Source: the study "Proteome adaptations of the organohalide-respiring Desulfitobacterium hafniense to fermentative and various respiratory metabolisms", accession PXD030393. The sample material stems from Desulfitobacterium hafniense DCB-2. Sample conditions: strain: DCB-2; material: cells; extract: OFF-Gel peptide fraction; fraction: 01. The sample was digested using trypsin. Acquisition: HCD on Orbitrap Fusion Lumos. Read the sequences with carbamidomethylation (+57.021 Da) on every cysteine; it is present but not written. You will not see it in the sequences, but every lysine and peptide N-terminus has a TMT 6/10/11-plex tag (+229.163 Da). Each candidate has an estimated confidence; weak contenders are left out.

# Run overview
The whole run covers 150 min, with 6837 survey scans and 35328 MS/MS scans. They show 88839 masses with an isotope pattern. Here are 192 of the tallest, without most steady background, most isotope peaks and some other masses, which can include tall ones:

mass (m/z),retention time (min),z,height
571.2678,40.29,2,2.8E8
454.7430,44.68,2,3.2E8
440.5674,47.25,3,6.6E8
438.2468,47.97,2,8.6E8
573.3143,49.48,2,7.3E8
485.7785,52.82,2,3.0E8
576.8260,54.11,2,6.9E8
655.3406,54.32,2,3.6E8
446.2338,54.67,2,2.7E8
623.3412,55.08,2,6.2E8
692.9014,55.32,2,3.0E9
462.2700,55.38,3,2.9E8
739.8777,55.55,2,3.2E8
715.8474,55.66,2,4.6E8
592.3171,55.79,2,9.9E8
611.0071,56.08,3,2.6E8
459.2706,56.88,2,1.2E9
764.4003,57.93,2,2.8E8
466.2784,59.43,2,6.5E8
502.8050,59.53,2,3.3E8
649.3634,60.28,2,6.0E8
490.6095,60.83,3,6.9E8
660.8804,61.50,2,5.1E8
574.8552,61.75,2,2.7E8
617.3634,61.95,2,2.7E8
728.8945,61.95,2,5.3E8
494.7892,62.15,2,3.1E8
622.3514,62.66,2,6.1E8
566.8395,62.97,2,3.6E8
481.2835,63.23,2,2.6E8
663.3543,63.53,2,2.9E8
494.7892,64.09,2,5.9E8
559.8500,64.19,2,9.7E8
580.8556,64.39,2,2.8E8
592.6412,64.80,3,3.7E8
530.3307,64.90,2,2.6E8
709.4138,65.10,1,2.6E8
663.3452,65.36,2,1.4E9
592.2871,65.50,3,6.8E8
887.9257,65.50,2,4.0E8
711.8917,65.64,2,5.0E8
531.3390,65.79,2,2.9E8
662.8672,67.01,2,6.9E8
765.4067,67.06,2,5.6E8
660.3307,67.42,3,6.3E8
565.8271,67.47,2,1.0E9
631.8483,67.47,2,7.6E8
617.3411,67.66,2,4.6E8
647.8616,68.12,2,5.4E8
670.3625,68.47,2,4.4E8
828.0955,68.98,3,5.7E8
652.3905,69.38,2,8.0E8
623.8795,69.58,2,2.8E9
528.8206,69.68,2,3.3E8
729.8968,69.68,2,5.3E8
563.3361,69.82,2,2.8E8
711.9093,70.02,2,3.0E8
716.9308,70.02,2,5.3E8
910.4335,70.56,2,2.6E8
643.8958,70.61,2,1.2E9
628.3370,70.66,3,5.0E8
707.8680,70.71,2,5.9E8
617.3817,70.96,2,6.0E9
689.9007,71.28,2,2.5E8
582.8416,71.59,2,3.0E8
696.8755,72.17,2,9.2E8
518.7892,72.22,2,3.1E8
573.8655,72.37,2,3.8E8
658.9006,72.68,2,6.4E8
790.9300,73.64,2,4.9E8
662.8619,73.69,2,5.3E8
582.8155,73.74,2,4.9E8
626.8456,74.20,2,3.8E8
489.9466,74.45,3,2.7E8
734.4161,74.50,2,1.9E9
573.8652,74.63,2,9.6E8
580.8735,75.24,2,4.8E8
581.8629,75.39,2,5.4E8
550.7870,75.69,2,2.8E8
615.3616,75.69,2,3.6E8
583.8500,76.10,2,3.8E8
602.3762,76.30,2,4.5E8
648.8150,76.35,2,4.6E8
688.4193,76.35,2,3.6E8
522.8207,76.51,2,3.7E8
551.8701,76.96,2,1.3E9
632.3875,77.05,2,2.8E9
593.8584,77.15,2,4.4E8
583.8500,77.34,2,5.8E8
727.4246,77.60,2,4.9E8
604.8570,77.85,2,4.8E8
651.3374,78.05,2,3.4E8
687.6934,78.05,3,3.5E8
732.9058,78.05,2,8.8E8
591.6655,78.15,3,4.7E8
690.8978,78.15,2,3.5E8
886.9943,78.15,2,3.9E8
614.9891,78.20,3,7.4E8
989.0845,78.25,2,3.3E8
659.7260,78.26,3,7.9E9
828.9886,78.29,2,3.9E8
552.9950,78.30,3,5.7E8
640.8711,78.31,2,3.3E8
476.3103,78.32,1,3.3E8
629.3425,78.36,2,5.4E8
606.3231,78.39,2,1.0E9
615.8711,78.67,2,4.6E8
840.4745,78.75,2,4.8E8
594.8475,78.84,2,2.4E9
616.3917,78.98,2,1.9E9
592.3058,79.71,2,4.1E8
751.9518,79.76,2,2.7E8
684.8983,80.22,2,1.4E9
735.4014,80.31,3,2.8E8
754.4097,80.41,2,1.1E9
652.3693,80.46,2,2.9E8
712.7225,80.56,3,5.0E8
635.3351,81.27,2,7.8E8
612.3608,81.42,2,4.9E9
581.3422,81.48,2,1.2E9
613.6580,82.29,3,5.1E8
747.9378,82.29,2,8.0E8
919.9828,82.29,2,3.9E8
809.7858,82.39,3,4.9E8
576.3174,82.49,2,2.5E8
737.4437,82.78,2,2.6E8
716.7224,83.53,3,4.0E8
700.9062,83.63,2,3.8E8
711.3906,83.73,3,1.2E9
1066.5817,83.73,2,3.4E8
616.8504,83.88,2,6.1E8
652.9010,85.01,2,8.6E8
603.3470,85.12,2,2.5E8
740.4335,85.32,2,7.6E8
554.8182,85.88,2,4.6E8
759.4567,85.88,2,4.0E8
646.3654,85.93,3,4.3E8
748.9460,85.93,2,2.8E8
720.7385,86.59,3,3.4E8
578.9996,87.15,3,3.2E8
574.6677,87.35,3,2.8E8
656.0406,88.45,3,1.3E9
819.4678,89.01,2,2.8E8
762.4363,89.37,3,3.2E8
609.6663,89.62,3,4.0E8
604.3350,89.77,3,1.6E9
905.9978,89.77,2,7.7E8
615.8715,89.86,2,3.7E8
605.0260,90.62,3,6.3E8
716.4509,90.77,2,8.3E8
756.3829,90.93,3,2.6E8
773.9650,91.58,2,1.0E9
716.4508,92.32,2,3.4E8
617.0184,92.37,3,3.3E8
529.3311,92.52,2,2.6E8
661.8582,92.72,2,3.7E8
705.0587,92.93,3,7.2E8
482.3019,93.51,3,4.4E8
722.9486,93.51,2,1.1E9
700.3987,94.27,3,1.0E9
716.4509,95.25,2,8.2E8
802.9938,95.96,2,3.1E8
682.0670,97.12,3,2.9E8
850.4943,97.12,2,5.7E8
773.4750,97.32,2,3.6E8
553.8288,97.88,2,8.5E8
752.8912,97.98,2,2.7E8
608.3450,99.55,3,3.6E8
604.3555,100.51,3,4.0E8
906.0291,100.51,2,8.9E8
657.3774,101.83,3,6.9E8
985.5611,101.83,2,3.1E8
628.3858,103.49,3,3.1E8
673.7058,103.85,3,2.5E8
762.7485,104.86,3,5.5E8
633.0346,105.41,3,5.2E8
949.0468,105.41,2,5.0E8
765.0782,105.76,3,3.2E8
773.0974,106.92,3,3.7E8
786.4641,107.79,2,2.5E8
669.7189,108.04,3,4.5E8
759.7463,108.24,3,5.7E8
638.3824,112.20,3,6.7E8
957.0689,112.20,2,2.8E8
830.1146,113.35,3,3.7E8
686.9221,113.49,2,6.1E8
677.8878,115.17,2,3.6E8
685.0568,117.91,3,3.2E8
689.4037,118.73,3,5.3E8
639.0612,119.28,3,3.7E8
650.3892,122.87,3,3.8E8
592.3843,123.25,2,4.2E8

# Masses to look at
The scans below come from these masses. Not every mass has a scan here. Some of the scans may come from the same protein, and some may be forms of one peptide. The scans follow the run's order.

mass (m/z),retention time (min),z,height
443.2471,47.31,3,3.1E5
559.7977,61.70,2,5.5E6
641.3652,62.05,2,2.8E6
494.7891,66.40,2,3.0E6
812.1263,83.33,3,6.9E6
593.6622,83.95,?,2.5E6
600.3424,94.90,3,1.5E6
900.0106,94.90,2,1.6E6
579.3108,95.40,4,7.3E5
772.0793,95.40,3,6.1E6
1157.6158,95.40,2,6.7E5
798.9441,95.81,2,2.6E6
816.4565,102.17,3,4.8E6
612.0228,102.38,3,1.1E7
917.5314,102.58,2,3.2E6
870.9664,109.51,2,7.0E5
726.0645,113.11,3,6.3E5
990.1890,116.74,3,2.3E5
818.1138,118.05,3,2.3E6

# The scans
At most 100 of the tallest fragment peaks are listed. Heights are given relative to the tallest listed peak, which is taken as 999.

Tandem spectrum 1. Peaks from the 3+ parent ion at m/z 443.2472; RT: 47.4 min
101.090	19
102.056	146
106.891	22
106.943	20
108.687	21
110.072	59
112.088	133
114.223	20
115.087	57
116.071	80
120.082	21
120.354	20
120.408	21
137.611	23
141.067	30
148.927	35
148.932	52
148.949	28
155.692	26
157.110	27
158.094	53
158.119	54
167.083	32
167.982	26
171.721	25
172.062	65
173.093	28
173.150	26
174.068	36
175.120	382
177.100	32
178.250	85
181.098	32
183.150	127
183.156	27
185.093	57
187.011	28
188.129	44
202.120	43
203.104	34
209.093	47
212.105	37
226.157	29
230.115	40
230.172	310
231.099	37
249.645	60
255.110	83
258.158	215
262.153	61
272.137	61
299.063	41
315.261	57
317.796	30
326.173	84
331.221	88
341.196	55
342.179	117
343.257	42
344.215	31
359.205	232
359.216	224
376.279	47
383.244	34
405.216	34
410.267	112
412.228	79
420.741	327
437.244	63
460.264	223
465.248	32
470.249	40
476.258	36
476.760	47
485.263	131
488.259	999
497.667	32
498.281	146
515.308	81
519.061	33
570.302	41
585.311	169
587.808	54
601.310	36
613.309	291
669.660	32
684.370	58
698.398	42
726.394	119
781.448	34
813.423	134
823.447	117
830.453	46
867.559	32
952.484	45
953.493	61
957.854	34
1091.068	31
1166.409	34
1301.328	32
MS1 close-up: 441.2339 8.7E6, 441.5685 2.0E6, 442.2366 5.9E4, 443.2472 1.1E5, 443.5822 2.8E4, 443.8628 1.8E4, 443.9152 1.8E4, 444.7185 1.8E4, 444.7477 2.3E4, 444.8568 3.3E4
Putative IDs:
1. EEPIDRPSR (99%)
From: Uncharacterized protein (Dhaf_2898, B8FYJ8)
Marked peaks:
  102.06 immonium E
  112.09 immonium R-NH3
  157.11 y1-H2O
  158.09 y1-NH3
  167.08 internal PS-H2O
  175.12 y1
  185.09 internal PS
  230.17 tag ion
  249.65 y4-NH3++
  258.16 y4++
  262.15 y2
  272.14 internal DR
  326.17 internal PID
  331.22 a1
  341.20 y3-H2O
  342.18 y3-NH3
  359.21 y3
  359.22 b1
  412.23 y7-NH3++
  420.74 y7++
  437.24 parent-H2O+++
  460.26 a2
  470.25 b2-H2O
  476.26 b6-H2O++
  485.26 b6++
  488.26 b2
  498.28 y4-NH3
  515.31 y4
  585.31 b3
  613.31 y5-NH3
  698.40 b4
  726.39 y6-NH3
  813.42 b5
  823.45 y7-NH3

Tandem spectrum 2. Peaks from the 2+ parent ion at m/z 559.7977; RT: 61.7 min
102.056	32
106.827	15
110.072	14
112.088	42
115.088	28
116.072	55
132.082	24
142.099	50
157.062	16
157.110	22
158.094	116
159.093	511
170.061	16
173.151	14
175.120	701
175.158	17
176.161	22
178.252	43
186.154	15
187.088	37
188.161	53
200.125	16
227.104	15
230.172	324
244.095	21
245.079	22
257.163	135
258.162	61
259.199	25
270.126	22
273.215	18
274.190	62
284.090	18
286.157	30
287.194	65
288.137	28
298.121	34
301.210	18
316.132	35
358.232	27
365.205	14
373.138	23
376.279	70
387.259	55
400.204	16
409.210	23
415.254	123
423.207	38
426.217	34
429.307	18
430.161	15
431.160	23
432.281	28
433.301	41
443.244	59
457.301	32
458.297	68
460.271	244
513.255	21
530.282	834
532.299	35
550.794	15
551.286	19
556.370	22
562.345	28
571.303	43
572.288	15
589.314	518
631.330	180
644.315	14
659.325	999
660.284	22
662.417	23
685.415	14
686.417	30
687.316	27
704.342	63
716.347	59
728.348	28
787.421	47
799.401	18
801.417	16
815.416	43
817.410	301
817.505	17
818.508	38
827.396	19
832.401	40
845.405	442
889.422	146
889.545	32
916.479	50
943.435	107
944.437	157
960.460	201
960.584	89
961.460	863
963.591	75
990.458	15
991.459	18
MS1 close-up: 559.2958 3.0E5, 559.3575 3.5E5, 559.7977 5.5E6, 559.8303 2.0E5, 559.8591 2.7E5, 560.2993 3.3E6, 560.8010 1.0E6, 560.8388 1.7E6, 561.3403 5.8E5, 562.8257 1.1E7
Putative IDs:
1. GQDEWVR (99%)
From: Molybdopterin oxidoreductase (Dhaf_1950, B8FR75)
Marked peaks:
  102.06 immonium E
  112.09 immonium R-NH3
  157.11 y1-H2O
  158.09 y1-NH3
  159.09 immonium W
  175.12 y1
  230.17 tag ion
  244.10 internal QD
  245.08 internal DE
  257.16 y2-NH3
  259.20 a1
  274.19 y2
  286.16 y4-H2O++
  287.19 b1
  288.14 internal EW-CO
  298.12 internal EW-H2O
  316.13 internal EW
  373.14 internal QDE
  387.26 a2
  415.25 b2
  431.16 internal DEW
  443.24 y3-NH3
  460.27 y3
  513.26 b3-NH3
  530.28 b3
  550.79 parent-H2O++
  551.29 parent-NH3++
  571.30 y4-H2O
  572.29 y4-NH3
  589.31 y4
  631.33 a4
  659.33 b4
  687.32 y5-NH3
  704.34 y5
  817.41 a5
  827.40 b5-H2O
  832.40 y6
  845.41 b5

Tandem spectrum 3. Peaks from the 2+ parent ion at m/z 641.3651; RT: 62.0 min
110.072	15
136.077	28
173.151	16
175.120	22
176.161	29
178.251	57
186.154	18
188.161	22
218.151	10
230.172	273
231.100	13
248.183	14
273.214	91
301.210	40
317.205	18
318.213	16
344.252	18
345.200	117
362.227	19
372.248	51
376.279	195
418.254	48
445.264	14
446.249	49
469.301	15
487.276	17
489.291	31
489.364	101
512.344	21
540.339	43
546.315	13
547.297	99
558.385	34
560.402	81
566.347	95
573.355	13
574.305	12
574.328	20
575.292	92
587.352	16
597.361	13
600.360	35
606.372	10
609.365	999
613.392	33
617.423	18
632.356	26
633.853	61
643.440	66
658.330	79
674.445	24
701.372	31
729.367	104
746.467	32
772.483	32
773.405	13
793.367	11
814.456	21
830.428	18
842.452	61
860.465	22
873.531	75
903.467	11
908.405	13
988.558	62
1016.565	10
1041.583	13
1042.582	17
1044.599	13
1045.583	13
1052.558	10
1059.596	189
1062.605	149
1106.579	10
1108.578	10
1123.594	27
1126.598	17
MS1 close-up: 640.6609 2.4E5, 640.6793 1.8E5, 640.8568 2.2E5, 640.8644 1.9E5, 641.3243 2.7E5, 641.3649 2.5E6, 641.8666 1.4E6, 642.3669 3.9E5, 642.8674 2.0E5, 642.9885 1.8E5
Putative IDs:
1. DTEM(ox)ALK (99%)
From: Nudix hydrolase domain-containing protein (Dhaf_3823, B8FRS9)
Marked peaks:
  230.17 tag ion
  317.21 a1
  345.20 b1
  376.28 y1
  418.25 a2
  446.25 b2
  489.36 y2
  547.30 a3
  560.40 y3
  575.29 b3
  609.37 parent-CH4SO++
  632.36 parent-H2O++
  643.44 y4-CH4SO
  658.33 b4-CH4SO
  729.37 b5-CH4SO
  772.48 y5-CH4SO
  793.37 b5
  842.45 b6-CH4SO
  873.53 y6-CH4SO
Probably mixed in: GASEQAGNTEEGALK/3 at m/z 640.68, with b3 445.26, b4 574.31, y4 617.42, y5 746.47, b6 773.41, b7 830.43

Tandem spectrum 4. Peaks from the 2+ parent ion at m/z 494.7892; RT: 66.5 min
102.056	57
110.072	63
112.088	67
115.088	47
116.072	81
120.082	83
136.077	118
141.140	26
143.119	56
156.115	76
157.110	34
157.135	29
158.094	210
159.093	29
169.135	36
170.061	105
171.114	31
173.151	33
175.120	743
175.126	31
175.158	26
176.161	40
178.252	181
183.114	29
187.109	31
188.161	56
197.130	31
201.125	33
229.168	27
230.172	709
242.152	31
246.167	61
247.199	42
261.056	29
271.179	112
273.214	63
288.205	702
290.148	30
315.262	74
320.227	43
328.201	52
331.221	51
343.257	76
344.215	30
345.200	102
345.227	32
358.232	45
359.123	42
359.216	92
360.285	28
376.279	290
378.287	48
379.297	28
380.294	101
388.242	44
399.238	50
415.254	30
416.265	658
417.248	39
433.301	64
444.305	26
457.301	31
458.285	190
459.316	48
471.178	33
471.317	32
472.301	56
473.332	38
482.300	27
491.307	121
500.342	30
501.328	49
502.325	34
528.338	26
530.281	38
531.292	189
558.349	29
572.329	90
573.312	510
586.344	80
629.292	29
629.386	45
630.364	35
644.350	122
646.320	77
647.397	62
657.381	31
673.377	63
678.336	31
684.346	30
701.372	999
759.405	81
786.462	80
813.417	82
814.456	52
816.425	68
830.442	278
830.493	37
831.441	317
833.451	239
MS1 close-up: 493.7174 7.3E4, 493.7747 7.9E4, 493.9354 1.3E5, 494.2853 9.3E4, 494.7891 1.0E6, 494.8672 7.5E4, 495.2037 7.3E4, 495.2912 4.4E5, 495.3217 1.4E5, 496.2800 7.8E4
Putative IDs:
1. LDDAGIR (90%)
From: ABC transporter permease (Dhaf_0490, B8FU08)
Marked peaks:
  112.09 immonium R-NH3
  143.12 internal GI-CO
  157.11 y1-H2O
  158.09 y1-NH3
  171.11 internal GI
  175.12 y1
  230.17 tag ion
  242.15 internal AGI
  271.18 y2-NH3
  288.21 y2
  315.26 a1
  328.20 y3-NH3
  343.26 b1
  345.23 y3
  359.12 internal DDAG
  399.24 y4-NH3
  416.27 y4
  458.29 b2
  531.29 y5
  573.31 b3
  629.29 y6-NH3
  644.35 b4
  646.32 y6
  673.38 a5
  701.37 b5
  786.46 a6
  814.46 b6

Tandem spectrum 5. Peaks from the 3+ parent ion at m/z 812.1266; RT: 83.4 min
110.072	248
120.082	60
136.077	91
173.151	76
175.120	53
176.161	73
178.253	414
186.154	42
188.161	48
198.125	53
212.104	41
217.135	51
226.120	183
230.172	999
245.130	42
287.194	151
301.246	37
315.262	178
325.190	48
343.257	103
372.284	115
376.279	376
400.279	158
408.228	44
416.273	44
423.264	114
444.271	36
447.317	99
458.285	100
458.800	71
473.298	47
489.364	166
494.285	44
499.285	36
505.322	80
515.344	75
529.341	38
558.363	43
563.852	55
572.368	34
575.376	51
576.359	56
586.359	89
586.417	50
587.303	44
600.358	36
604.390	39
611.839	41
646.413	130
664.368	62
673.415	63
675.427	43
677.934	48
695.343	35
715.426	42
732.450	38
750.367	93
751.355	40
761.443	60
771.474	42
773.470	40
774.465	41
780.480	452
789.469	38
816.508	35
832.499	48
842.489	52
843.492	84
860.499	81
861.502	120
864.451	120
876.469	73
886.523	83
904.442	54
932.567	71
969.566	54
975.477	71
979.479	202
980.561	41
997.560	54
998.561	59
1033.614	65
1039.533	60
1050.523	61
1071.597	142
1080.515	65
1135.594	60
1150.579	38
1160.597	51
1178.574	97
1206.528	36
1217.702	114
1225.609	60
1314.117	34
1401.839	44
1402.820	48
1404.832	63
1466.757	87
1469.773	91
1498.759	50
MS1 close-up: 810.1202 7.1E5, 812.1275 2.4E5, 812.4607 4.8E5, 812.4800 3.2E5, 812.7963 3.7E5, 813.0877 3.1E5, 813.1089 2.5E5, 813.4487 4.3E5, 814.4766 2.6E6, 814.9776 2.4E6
Putative IDs:
1. VDGVYDSDPLKNPEAK (90%)
From: Uridylate kinase (pyrH, Q24UF9)
Marked peaks:
  136.08 immonium Y
  230.17 tag ion
  301.25 a1
  376.28 y1
  416.27 a2
  444.27 b2
  447.32 y2
  473.30 a3
  572.37 a4
  576.36 y3
  600.36 b4
  664.37 y14+++
  673.42 y4
  677.93 y8++
  1080.52 b8

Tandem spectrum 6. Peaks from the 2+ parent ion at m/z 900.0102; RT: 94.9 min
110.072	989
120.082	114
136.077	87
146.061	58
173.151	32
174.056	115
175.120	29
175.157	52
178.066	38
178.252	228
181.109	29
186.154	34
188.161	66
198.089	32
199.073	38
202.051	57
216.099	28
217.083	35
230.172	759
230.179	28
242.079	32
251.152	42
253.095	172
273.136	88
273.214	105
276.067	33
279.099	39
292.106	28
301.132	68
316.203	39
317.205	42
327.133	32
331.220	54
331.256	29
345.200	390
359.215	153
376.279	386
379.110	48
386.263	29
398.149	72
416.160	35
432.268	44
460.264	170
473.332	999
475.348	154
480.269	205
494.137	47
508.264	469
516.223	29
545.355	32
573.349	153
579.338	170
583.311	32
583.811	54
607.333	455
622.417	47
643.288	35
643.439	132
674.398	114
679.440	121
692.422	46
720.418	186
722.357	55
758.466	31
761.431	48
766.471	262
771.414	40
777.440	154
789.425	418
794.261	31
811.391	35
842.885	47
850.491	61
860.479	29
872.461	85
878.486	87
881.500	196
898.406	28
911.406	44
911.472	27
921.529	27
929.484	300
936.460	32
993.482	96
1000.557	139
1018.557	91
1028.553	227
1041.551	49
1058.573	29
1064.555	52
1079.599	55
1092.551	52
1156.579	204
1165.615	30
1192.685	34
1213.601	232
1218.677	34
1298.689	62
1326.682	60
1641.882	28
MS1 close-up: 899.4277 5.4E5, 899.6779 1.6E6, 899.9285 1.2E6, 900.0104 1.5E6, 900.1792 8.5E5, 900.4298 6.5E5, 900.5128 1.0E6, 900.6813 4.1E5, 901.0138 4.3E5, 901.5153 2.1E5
Putative IDs:
1. DYVLGTYDGIPK (99%)
From: Molybdopterin oxidoreductase (Dhaf_1950, B8FR75)
Marked peaks:
  136.08 immonium Y
  230.17 tag ion
  317.21 a1
  345.20 b1
  376.28 y1
  473.33 y2
  480.27 a2
  508.26 b2
  579.34 a3
  607.33 b3
  643.44 y4
  692.42 a4
  720.42 b4
  758.47 y5
  777.44 b5
  850.49 a6
  860.48 b6-H2O
  878.49 b6
  921.53 y6
  1041.55 b7
  1079.60 y8
  1156.58 b8
  1192.69 y9
  1213.60 b9
  1298.69 a10
  1326.68 b10

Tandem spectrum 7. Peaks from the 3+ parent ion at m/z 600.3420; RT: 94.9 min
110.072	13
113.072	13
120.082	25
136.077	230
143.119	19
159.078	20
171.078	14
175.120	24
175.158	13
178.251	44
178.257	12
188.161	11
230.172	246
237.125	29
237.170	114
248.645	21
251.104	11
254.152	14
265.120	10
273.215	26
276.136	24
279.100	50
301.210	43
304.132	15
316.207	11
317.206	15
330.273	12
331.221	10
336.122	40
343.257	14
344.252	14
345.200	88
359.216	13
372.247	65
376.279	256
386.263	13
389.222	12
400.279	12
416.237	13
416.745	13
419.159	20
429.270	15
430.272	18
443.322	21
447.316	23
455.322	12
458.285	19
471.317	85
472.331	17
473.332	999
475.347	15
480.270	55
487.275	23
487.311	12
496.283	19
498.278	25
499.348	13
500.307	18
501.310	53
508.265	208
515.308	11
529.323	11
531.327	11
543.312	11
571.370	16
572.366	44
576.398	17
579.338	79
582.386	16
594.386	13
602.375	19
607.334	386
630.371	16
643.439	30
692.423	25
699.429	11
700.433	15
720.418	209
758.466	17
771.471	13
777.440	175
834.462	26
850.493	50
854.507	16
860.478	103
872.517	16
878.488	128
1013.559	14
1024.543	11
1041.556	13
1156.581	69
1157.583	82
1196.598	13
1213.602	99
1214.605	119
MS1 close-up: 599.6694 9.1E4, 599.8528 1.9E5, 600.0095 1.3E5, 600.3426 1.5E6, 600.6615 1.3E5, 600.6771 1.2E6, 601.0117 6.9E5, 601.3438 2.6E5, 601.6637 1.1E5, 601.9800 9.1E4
Same neutral mass as scan 6, in a different charge state and at about the same time. Recurring here: scan 6's b6, b7, b8, b9, y1, y2, y4 and y5.
Putative IDs:
1. DYVLGTYDGIPK (99%)
From: Molybdopterin oxidoreductase (Dhaf_1950, B8FR75)
Marked peaks:
  136.08 immonium Y
  159.08 internal GT
  230.17 tag ion
  237.13 internal TY-CO
  237.17 y2++
  251.10 internal YD-CO
  265.12 internal TY
  279.10 internal YD
  317.21 a1
  336.12 internal YDG
  345.20 b1
  376.28 y1
  455.32 y2-H2O
  473.33 y2
  480.27 a2
  508.27 b2
  579.34 a3
  607.33 b3
  643.44 y4
  692.42 a4
  720.42 b4
  758.47 y5
  777.44 b5
  850.49 a6
  860.48 b6-H2O
  878.49 b6
  1013.56 a7
  1041.56 b7
  1156.58 b8
  1157.58 b8 isotope
  1213.60 b9
  1214.61 b9 isotope

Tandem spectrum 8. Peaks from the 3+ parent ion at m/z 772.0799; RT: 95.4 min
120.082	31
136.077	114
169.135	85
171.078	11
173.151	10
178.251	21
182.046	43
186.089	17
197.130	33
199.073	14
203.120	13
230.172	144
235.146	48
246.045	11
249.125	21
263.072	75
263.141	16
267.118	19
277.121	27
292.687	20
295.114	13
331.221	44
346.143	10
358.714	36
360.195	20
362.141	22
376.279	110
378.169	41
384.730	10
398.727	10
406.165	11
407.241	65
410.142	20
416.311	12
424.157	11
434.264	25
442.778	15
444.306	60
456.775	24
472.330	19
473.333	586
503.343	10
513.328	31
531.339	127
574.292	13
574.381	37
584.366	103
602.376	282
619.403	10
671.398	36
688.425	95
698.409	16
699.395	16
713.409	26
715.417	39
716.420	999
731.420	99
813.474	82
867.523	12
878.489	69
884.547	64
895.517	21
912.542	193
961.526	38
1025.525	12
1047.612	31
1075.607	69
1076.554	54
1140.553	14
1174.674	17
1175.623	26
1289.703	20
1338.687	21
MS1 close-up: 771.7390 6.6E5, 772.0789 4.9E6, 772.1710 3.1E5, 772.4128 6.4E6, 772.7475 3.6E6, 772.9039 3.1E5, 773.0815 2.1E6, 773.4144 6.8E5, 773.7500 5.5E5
Putative IDs:
1. TLSANPVYVDM(ox)FEEPK (99%)
From: Coenzyme A biosynthesis bifunctional protein CoaBC (coaBC, B8FSC0)
Marked peaks:
  120.08 immonium F
  136.08 immonium Y
  169.14 internal PV-CO
  186.09 internal AN
  197.13 internal PV
  230.17 tag ion
  235.15 internal VY-CO
  249.13 internal FE-CO
  263.07 internal DM(ox)
  263.14 internal VY
  267.12 internal M(ox)F-CO
  277.12 internal FE
  292.69 y3-H2O++
  295.11 internal M(ox)F
  331.22 b1
  360.20 internal PVY
  362.14 internal VDM(ox)
  376.28 y1
  378.17 internal YVD
  406.17 internal FEE
  410.14 internal DM(ox)F
  416.31 a2
  424.16 internal M(ox)FE
  444.31 b2
  473.33 y2
  503.34 a3
  513.33 b3-H2O
  531.34 b3
  574.29 internal PVYVD
  574.38 a4
  584.37 b4-H2O
  602.38 b4
  688.43 a5
  698.41 b5-H2O
  699.40 b5-NH3
  713.41 y4-H2O
  716.42 b5
  731.42 y4
  813.47 b6
  878.49 y5
  884.55 a7
  895.52 b7-NH3
  912.54 b7
  961.53 y6-CH4SO
  1025.53 y6
  1047.61 a8
  1075.61 b8
  1076.55 y7-CH4SO
  1140.55 y7
  1174.67 b9
  1175.62 y8-CH4SO
  1289.70 b10
  1338.69 y9-CH4SO

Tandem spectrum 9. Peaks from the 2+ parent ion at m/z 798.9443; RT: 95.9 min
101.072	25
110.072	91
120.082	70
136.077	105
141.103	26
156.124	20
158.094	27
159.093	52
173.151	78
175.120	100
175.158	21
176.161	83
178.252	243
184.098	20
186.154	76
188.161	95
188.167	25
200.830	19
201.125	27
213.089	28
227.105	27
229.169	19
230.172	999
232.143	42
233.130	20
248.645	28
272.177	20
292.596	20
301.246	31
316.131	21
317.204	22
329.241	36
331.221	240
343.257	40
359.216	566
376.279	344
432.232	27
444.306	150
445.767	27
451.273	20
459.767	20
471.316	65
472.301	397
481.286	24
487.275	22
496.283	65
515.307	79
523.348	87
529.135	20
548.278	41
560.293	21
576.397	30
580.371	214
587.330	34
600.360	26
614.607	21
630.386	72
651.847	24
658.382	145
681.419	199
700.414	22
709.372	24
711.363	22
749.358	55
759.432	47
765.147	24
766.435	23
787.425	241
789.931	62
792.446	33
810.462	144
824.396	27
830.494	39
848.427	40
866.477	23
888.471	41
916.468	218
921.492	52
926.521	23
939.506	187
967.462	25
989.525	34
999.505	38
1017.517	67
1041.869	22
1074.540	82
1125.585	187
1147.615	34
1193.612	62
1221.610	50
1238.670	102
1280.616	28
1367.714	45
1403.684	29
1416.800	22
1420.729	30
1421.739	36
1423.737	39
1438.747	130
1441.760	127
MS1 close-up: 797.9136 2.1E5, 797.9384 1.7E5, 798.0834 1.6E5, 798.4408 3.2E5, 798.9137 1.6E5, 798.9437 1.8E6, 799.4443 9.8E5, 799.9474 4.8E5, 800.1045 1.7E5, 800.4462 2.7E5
Putative IDs:
1. ELWEETGFK (99%)
From: Nudix hydrolase domain-containing protein (Dhaf_3823, B8FRS9)
Marked peaks:
  120.08 immonium F
  159.09 immonium W
  230.17 tag ion
  316.13 internal WE
  331.22 a1
  359.22 b1
  376.28 y1
  444.31 a2
  472.30 b2
  523.35 y2
  580.37 y3
  630.39 a3
  658.38 b3
  681.42 y4
  759.43 a4
  787.43 b4
  789.93 parent-H2O++
  792.45 y5-H2O
  810.46 y5
  888.47 a5
  916.47 b5
  921.49 y6-H2O
  939.51 y6
  989.53 a6
  999.51 b6-H2O
  1017.52 b6
  1074.54 b7
  1125.59 y7
  1193.61 a8
  1221.61 b8
  1238.67 y8

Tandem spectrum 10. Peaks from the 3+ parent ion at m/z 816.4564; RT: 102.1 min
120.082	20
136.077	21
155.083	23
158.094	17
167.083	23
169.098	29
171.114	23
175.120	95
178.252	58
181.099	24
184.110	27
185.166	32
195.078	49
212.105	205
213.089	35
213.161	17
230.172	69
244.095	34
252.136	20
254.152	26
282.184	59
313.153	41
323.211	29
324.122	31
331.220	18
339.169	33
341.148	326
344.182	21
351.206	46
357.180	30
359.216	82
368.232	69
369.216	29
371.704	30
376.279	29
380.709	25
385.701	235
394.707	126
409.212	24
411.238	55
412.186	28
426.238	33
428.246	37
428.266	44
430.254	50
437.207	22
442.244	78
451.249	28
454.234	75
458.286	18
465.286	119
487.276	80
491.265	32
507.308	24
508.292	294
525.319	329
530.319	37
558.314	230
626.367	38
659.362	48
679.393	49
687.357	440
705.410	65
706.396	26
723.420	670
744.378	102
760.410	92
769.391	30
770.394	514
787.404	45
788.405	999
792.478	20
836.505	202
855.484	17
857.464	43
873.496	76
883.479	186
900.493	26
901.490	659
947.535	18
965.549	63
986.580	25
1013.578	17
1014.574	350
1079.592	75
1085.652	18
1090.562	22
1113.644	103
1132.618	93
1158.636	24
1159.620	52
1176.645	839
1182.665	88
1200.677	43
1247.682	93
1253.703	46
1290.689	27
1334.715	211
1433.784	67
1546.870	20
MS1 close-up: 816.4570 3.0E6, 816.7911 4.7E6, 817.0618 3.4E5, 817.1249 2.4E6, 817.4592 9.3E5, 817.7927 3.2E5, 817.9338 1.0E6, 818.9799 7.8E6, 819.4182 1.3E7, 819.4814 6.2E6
Putative IDs:
1. EAGAETILVSAPNELPTPPGVR (99%)
From: Coenzyme A biosynthesis bifunctional protein CoaBC (coaBC, B8FSC0)
Marked peaks:
  155.08 internal PG
  158.09 y1-NH3
  169.10 internal AP
  175.12 y1
  184.11 internal PN-CO
  185.17 internal LV-CO
  212.11 internal PN
  213.16 internal LV
  230.17 tag ion
  244.10 internal NE
  252.14 internal PPG
  254.15 internal PGV
  331.22 a1
  339.17 internal NEL-H2O
  341.15 internal PNE
  344.18 internal ETI
  351.21 internal PPGV
  357.18 internal NEL
  359.22 b1
  411.24 y4-NH3
  412.19 internal APNE
  428.27 y4
  430.25 b2
  454.23 internal PNEL
  487.28 b3
  508.29 y5-NH3
  525.32 y5
  530.32 a4
  558.31 b4
  626.37 y6
  659.36 a5
  687.36 b5
  705.41 y7-H2O
  706.40 y7-NH3
  723.42 y7
  760.41 a6
  770.39 b6-H2O
  788.41 b6
  836.51 y8
  873.50 a7
  883.48 b7-H2O
  901.49 b7
  947.54 y9-H2O
  965.55 y9
  986.58 a8
  1014.57 b8
  1079.59 y10
  1085.65 a9
  1113.64 b9
  1158.64 y11-H2O
  1159.62 y11-NH3
  1176.65 y11
  1182.67 b10-H2O
  1200.68 b10
  1247.68 y12
  1253.70 b11-H2O
  1334.72 y13
  1433.78 y14
  1546.87 y15

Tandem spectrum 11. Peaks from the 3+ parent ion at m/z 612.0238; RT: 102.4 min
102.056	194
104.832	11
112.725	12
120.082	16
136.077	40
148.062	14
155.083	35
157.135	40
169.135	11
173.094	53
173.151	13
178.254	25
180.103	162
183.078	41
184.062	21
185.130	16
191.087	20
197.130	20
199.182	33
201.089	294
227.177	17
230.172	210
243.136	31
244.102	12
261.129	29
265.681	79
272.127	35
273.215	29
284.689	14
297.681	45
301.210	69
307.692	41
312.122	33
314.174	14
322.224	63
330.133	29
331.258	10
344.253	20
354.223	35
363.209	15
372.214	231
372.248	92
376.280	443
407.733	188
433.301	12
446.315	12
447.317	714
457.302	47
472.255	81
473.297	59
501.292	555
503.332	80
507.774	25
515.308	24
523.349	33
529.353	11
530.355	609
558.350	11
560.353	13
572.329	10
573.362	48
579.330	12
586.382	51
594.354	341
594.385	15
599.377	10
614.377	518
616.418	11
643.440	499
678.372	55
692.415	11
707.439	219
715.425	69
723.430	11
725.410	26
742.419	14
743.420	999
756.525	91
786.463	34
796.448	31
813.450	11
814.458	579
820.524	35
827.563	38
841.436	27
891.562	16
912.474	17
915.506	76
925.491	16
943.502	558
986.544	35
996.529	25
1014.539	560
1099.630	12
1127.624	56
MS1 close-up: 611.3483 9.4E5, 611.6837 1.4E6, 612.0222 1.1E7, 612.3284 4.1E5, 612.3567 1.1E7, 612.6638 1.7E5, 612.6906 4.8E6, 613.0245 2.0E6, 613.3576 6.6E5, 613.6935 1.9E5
Putative IDs:
1. AAEIEAEAILM(ox)AK (99%)
From: Uridylate kinase (pyrH, Q24UF9)
Marked peaks:
  102.06 immonium E
  157.14 internal AI-CO
  173.09 internal AE-CO
  183.08 internal AE-H2O
  185.13 internal AI
  199.18 internal IL-CO
  201.09 internal AE
  227.18 internal IL
  230.17 tag ion
  243.14 internal EI
  261.13 internal LM(ox)
  265.68 y3-CH4SO++
  272.13 internal AEA
  273.22 a1
  297.68 y3++
  301.21 b1
  312.12 internal EAE-H2O
  314.17 internal AEI
  322.22 y4-CH4SO++
  330.13 internal EAE
  344.25 a2
  354.22 y4++
  372.25 b2
  376.28 y1
  447.32 y2
  473.30 a3
  501.29 b3
  530.36 y3-CH4SO
  586.38 a4
  594.35 y3
  614.38 b4
  643.44 y4-CH4SO
  707.44 y4
  715.43 a5
  725.41 b5-H2O
  743.42 b5
  756.53 y5-CH4SO
  786.46 a6
  796.45 b6-H2O
  814.46 b6
  820.52 y5
  827.56 y6-CH4SO
  891.56 y6
  915.51 a7
  925.49 b7-H2O
  943.50 b7
  986.54 a8
  996.53 b8-H2O
  1014.54 b8
  1099.63 a9
  1127.62 b9

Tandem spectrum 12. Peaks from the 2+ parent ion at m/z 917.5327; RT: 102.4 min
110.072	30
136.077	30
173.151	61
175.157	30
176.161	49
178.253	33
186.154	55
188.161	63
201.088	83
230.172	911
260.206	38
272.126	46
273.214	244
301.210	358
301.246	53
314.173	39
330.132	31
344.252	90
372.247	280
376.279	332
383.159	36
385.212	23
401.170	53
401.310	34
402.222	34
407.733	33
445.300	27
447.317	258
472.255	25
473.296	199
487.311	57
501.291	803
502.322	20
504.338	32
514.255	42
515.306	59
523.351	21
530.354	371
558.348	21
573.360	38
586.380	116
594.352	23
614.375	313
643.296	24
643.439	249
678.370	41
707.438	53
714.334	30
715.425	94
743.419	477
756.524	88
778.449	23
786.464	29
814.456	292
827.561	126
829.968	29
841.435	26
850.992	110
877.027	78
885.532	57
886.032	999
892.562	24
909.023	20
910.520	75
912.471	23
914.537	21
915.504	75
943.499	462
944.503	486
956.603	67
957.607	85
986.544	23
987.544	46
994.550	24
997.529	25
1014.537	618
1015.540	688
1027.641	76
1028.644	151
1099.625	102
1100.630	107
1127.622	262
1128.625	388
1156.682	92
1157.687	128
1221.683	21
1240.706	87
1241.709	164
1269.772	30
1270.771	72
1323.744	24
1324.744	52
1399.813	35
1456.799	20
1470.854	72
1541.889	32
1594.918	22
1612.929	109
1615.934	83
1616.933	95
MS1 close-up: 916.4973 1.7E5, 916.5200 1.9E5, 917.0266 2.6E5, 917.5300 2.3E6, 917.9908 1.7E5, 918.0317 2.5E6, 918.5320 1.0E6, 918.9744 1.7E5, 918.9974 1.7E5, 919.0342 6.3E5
The same neutral mass as scan 11, in a different charge state and at about the same time. Recurring here: scan 11's b6, b7, b8, b9, y1, y2, y3 and y4.
Putative IDs:
1. AAEIEAEAILM(ox)AK (99%)
From: Uridylate kinase (pyrH, Q24UF9)
Marked peaks:
  230.17 tag ion
  272.13 internal AEA
  273.21 a1
  301.21 b1
  314.17 internal AEI
  330.13 internal EAE
  344.25 a2
  372.25 b2
  376.28 y1
  385.21 internal AEAI
  401.17 internal EAEA
  447.32 y2
  473.30 a3
  501.29 b3
  530.35 y3-CH4SO
  586.38 a4
  594.35 y3
  614.38 b4
  643.44 y4-CH4SO
  707.44 y4
  715.43 a5
  743.42 b5
  756.52 y5-CH4SO
  786.46 a6
  814.46 b6
  827.56 y6-CH4SO
  885.53 parent-CH4SO++
  909.02 parent-NH3++
  915.50 a7
  943.50 b7
  944.50 b7 isotope
  956.60 y7-CH4SO
  986.54 a8
  1014.54 b8
  1015.54 b8 isotope
  1027.64 y8-CH4SO
  1099.63 a9
  1100.63 a9 isotope
  1127.62 b9
  1156.68 y9-CH4SO
  1157.69 y9-CH4SO isotope
  1240.71 b10
  1269.77 y10-CH4SO
  1323.74 b11-CH4SO

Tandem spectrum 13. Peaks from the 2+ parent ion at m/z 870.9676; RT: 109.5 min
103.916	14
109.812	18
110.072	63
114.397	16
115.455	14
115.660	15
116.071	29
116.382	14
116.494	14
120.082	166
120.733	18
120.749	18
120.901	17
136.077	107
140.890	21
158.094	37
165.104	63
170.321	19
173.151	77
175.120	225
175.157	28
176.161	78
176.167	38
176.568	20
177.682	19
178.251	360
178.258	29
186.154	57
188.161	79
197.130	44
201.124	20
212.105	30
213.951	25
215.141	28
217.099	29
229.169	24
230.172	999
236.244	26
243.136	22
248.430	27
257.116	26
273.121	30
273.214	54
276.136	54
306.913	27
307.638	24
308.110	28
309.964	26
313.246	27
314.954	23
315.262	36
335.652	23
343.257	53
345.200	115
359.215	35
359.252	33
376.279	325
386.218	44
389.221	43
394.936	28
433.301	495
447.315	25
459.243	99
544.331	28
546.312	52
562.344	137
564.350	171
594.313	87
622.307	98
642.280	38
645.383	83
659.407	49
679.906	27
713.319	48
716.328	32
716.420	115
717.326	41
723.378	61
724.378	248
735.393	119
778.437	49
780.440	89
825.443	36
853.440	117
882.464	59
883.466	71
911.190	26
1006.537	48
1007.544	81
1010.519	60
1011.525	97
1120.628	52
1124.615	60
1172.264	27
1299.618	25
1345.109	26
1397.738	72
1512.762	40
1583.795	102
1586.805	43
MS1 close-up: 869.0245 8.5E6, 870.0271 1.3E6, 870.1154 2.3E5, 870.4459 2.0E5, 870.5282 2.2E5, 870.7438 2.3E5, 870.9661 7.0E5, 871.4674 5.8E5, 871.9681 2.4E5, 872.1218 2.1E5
Putative IDs:
1. DNYIFQLIQSDR (75%)
From: Nudix hydrolase domain-containing protein (Dhaf_3823, B8FRS9), if the peptide is right
Marked peaks:
  120.08 immonium F
  136.08 immonium Y
  158.09 y1-NH3
  175.12 y1
  230.17 tag ion
  273.12 y2-NH3
  345.20 b1
  459.24 b2
  594.31 a3
  622.31 b3
  735.39 b4
  882.46 b5
  1006.54 y8
  1010.52 b6

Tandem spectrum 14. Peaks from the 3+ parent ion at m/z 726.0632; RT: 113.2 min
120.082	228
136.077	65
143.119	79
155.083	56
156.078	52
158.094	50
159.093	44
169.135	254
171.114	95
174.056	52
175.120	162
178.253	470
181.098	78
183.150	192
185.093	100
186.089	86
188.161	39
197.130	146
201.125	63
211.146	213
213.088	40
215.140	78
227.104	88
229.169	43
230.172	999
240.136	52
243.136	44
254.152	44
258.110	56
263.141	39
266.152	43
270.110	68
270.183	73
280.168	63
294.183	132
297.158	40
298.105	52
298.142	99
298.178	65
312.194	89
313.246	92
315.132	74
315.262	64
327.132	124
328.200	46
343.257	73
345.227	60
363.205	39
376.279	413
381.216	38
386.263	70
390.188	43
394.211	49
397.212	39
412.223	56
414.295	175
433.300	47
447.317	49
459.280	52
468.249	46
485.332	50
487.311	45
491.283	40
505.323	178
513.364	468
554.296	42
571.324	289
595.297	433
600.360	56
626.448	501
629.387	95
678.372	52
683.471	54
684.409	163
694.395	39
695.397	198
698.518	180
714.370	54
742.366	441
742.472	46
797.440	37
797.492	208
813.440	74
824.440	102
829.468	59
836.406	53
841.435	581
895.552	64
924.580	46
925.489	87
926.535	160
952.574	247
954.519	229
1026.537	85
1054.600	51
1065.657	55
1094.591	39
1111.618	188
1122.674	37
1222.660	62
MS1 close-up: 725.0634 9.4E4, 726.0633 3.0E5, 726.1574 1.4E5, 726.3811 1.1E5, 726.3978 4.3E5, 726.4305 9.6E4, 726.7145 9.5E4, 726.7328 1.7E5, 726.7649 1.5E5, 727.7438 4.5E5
Putative IDs:
1. YSDFVLPVTTEW(kyn)EK (90%)
From: Molybdopterin oxidoreductase (Dhaf_1950, B8FR75)
Marked peaks:
  120.08 immonium F
  136.08 immonium Y
  159.09 immonium W
  230.17 tag ion
  280.17 internal PVT-H2O
  298.18 internal PVT
  376.28 y1
  487.31 y2-H2O
  505.32 y2
  554.30 y7-H2O++
  595.30 b3
  678.37 y3-NH3
  695.40 y3
  714.37 a4
  742.37 b4
  813.44 a5
  824.44 y4
  841.44 b5
  925.49 y5
  954.52 b6
  1026.54 y6
  1222.66 y8

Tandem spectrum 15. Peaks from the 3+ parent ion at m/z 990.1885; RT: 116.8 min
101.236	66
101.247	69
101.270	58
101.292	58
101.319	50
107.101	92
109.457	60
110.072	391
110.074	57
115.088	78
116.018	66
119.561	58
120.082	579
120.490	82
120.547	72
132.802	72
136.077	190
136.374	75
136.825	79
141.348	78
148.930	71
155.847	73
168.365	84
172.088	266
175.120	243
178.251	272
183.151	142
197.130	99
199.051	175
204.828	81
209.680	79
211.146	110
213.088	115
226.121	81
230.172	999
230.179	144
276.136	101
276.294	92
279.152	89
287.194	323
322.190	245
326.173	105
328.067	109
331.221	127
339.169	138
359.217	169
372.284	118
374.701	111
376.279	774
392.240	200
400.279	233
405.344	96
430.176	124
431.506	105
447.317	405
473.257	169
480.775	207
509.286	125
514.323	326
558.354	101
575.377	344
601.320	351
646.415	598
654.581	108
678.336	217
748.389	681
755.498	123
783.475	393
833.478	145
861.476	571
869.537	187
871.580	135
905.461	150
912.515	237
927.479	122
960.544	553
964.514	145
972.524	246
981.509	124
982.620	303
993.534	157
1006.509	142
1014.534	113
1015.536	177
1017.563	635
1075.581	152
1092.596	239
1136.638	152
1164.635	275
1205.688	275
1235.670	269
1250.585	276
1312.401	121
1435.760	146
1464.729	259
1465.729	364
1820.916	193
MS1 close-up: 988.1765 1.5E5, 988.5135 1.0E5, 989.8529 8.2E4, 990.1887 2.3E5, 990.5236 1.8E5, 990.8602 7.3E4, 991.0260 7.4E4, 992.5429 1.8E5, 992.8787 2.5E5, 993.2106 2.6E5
Putative IDs:
1. ENQFLVGFAAETENLYEHAQAK with an M+1 precursor (99%)
From: Coenzyme A biosynthesis bifunctional protein CoaBC (coaBC, B8FSC0)
Marked peaks:
  110.07 immonium H
  120.08 immonium F
  136.08 immonium Y
  230.17 tag ion
  276.14 internal QF
  331.22 a1
  359.22 b1
  376.28 y1
  392.24 y5++
  430.18 internal YEH
  447.32 y2
  473.26 b2
  558.35 y3-NH3
  575.38 y3
  601.32 b3
  646.42 y4
  748.39 b4
  783.48 y5
  833.48 a5
  861.48 b5
  912.52 y6
  960.54 b6
  1017.56 b7
  1075.58 y7
  1136.64 a8
  1164.64 b8
  1235.67 b9
  1435.76 b11

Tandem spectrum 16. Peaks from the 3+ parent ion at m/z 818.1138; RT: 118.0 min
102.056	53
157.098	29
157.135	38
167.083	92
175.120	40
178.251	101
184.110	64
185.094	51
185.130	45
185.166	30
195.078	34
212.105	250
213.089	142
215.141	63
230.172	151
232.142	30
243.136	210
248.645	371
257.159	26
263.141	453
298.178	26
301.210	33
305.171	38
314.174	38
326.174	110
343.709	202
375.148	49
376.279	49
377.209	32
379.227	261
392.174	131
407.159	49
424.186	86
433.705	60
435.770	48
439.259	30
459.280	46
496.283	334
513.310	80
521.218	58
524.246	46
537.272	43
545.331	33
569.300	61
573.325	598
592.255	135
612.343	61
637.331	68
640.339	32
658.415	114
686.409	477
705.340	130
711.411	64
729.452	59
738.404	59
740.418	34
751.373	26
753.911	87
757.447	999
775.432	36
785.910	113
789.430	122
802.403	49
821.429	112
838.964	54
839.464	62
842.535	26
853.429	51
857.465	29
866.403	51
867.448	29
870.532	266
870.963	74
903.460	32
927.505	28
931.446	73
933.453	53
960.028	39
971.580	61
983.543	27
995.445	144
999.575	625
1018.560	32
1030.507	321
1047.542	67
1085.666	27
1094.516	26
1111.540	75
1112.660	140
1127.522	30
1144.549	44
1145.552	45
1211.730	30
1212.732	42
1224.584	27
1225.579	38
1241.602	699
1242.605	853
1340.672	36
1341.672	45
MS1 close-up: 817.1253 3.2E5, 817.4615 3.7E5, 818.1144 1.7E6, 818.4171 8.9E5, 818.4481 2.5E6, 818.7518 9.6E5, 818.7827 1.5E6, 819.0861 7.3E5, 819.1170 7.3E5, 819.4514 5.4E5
Putative IDs:
1. AGTNLALELVPNPDILAECGR (99%)
From: Coenzyme A biosynthesis bifunctional protein CoaBC (coaBC, B8FSC0)
Marked peaks:
  102.06 immonium E
  157.14 internal LA-CO
  175.12 y1
  184.11 internal PN-CO
  185.09 internal PD-CO
  185.13 internal LA
  212.11 internal PN
  213.09 internal PD
  215.14 internal LE-CO
  230.17 tag ion
  232.14 y2
  243.14 internal LE
  301.21 b1
  314.17 internal ALE
  326.17 internal PDI
  375.15 y3-NH3
  392.17 y3
  424.19 internal PNPD
  439.26 internal ELVP
  459.28 b3
  521.22 y4
  537.27 internal PNPDI
  545.33 a4
  573.33 b4
  592.26 y5
  658.42 a5
  686.41 b5
  705.34 y6
  729.45 a6
  740.42 b6-NH3
  757.45 b6
  842.54 a7
  870.53 b7
  933.45 y8
  971.58 a8
  999.58 b8
  1030.51 y9
  1112.66 b9
  1127.52 y10-NH3
  1144.55 y10
  1145.55 y10 isotope
  1211.73 b10
  1212.73 b10 isotope
  1224.58 y11-NH3
  1225.58 y11-NH3 isotope
  1241.60 y11
  1242.61 y11 isotope
  1340.67 y12
  1341.67 y12 isotope

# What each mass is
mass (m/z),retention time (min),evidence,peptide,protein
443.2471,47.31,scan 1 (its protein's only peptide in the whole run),EEPIDRPSR,Uncharacterized protein (B8FYJ8) (rests on one peptide)
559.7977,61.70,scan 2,GQDEWVR,Molybdopterin oxidoreductase (B8FR75)
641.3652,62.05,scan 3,DTEM(ox)ALK,Nudix hydrolase domain-containing protein (B8FRS9)
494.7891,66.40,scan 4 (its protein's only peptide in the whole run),LDDAGIR,ABC transporter permease (B8FU08) (rests on one peptide)
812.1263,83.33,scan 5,VDGVYDSDPLKNPEAK,pyrH
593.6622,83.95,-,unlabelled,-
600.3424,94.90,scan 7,DYVLGTYDGIPK,Molybdopterin oxidoreductase (B8FR75)
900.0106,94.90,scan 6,DYVLGTYDGIPK,Molybdopterin oxidoreductase (B8FR75)
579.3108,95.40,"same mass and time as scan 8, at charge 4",TLSANPVYVDM(ox)FEEPK,coaBC
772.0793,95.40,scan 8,TLSANPVYVDM(ox)FEEPK,coaBC
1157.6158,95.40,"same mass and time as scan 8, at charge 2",TLSANPVYVDM(ox)FEEPK,coaBC
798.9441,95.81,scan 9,ELWEETGFK,Nudix hydrolase domain-containing protein (B8FRS9)
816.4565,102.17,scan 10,EAGAETILVSAPNELPTPPGVR,coaBC
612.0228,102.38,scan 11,AAEIEAEAILM(ox)AK,pyrH
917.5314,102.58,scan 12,AAEIEAEAILM(ox)AK,pyrH
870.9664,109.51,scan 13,DNYIFQLIQSDR (uncertain),"Nudix hydrolase domain-containing protein (B8FRS9), if the peptide is right"
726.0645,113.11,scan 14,YSDFVLPVTTEW(kyn)EK,Molybdopterin oxidoreductase (B8FR75)
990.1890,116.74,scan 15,ENQFLVGFAAETENLYEHAQAK with an M+1 precursor,coaBC
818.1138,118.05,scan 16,AGTNLALELVPNPDILAECGR,coaBC

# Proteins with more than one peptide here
- Scans 2, 6, 7 and 14: 3 peptides of Molybdopterin oxidoreductase (Dhaf_1950, B8FR75). These scans cover residues 133-139, 330-341 and 517-530 of its 858 residues.
- Scans 3 and 9: 2 peptides of Nudix hydrolase domain-containing protein (Dhaf_3823, B8FRS9). These scans cover residues 348-356 and 464-470 of its 479 residues. Scan 13 may belong here too.
- Scans 5, 11 and 12: 2 peptides of Uridylate kinase (pyrH, Q24UF9). These scans cover residues 150-162 and 164-179 of its 240 residues.
- Scans 8, 10, 15 and 16: 4 peptides of Coenzyme A biosynthesis bifunctional protein CoaBC (coaBC, B8FSC0). These scans cover residues 53-68, 225-246, 292-312 and 315-336 of its 400 residues.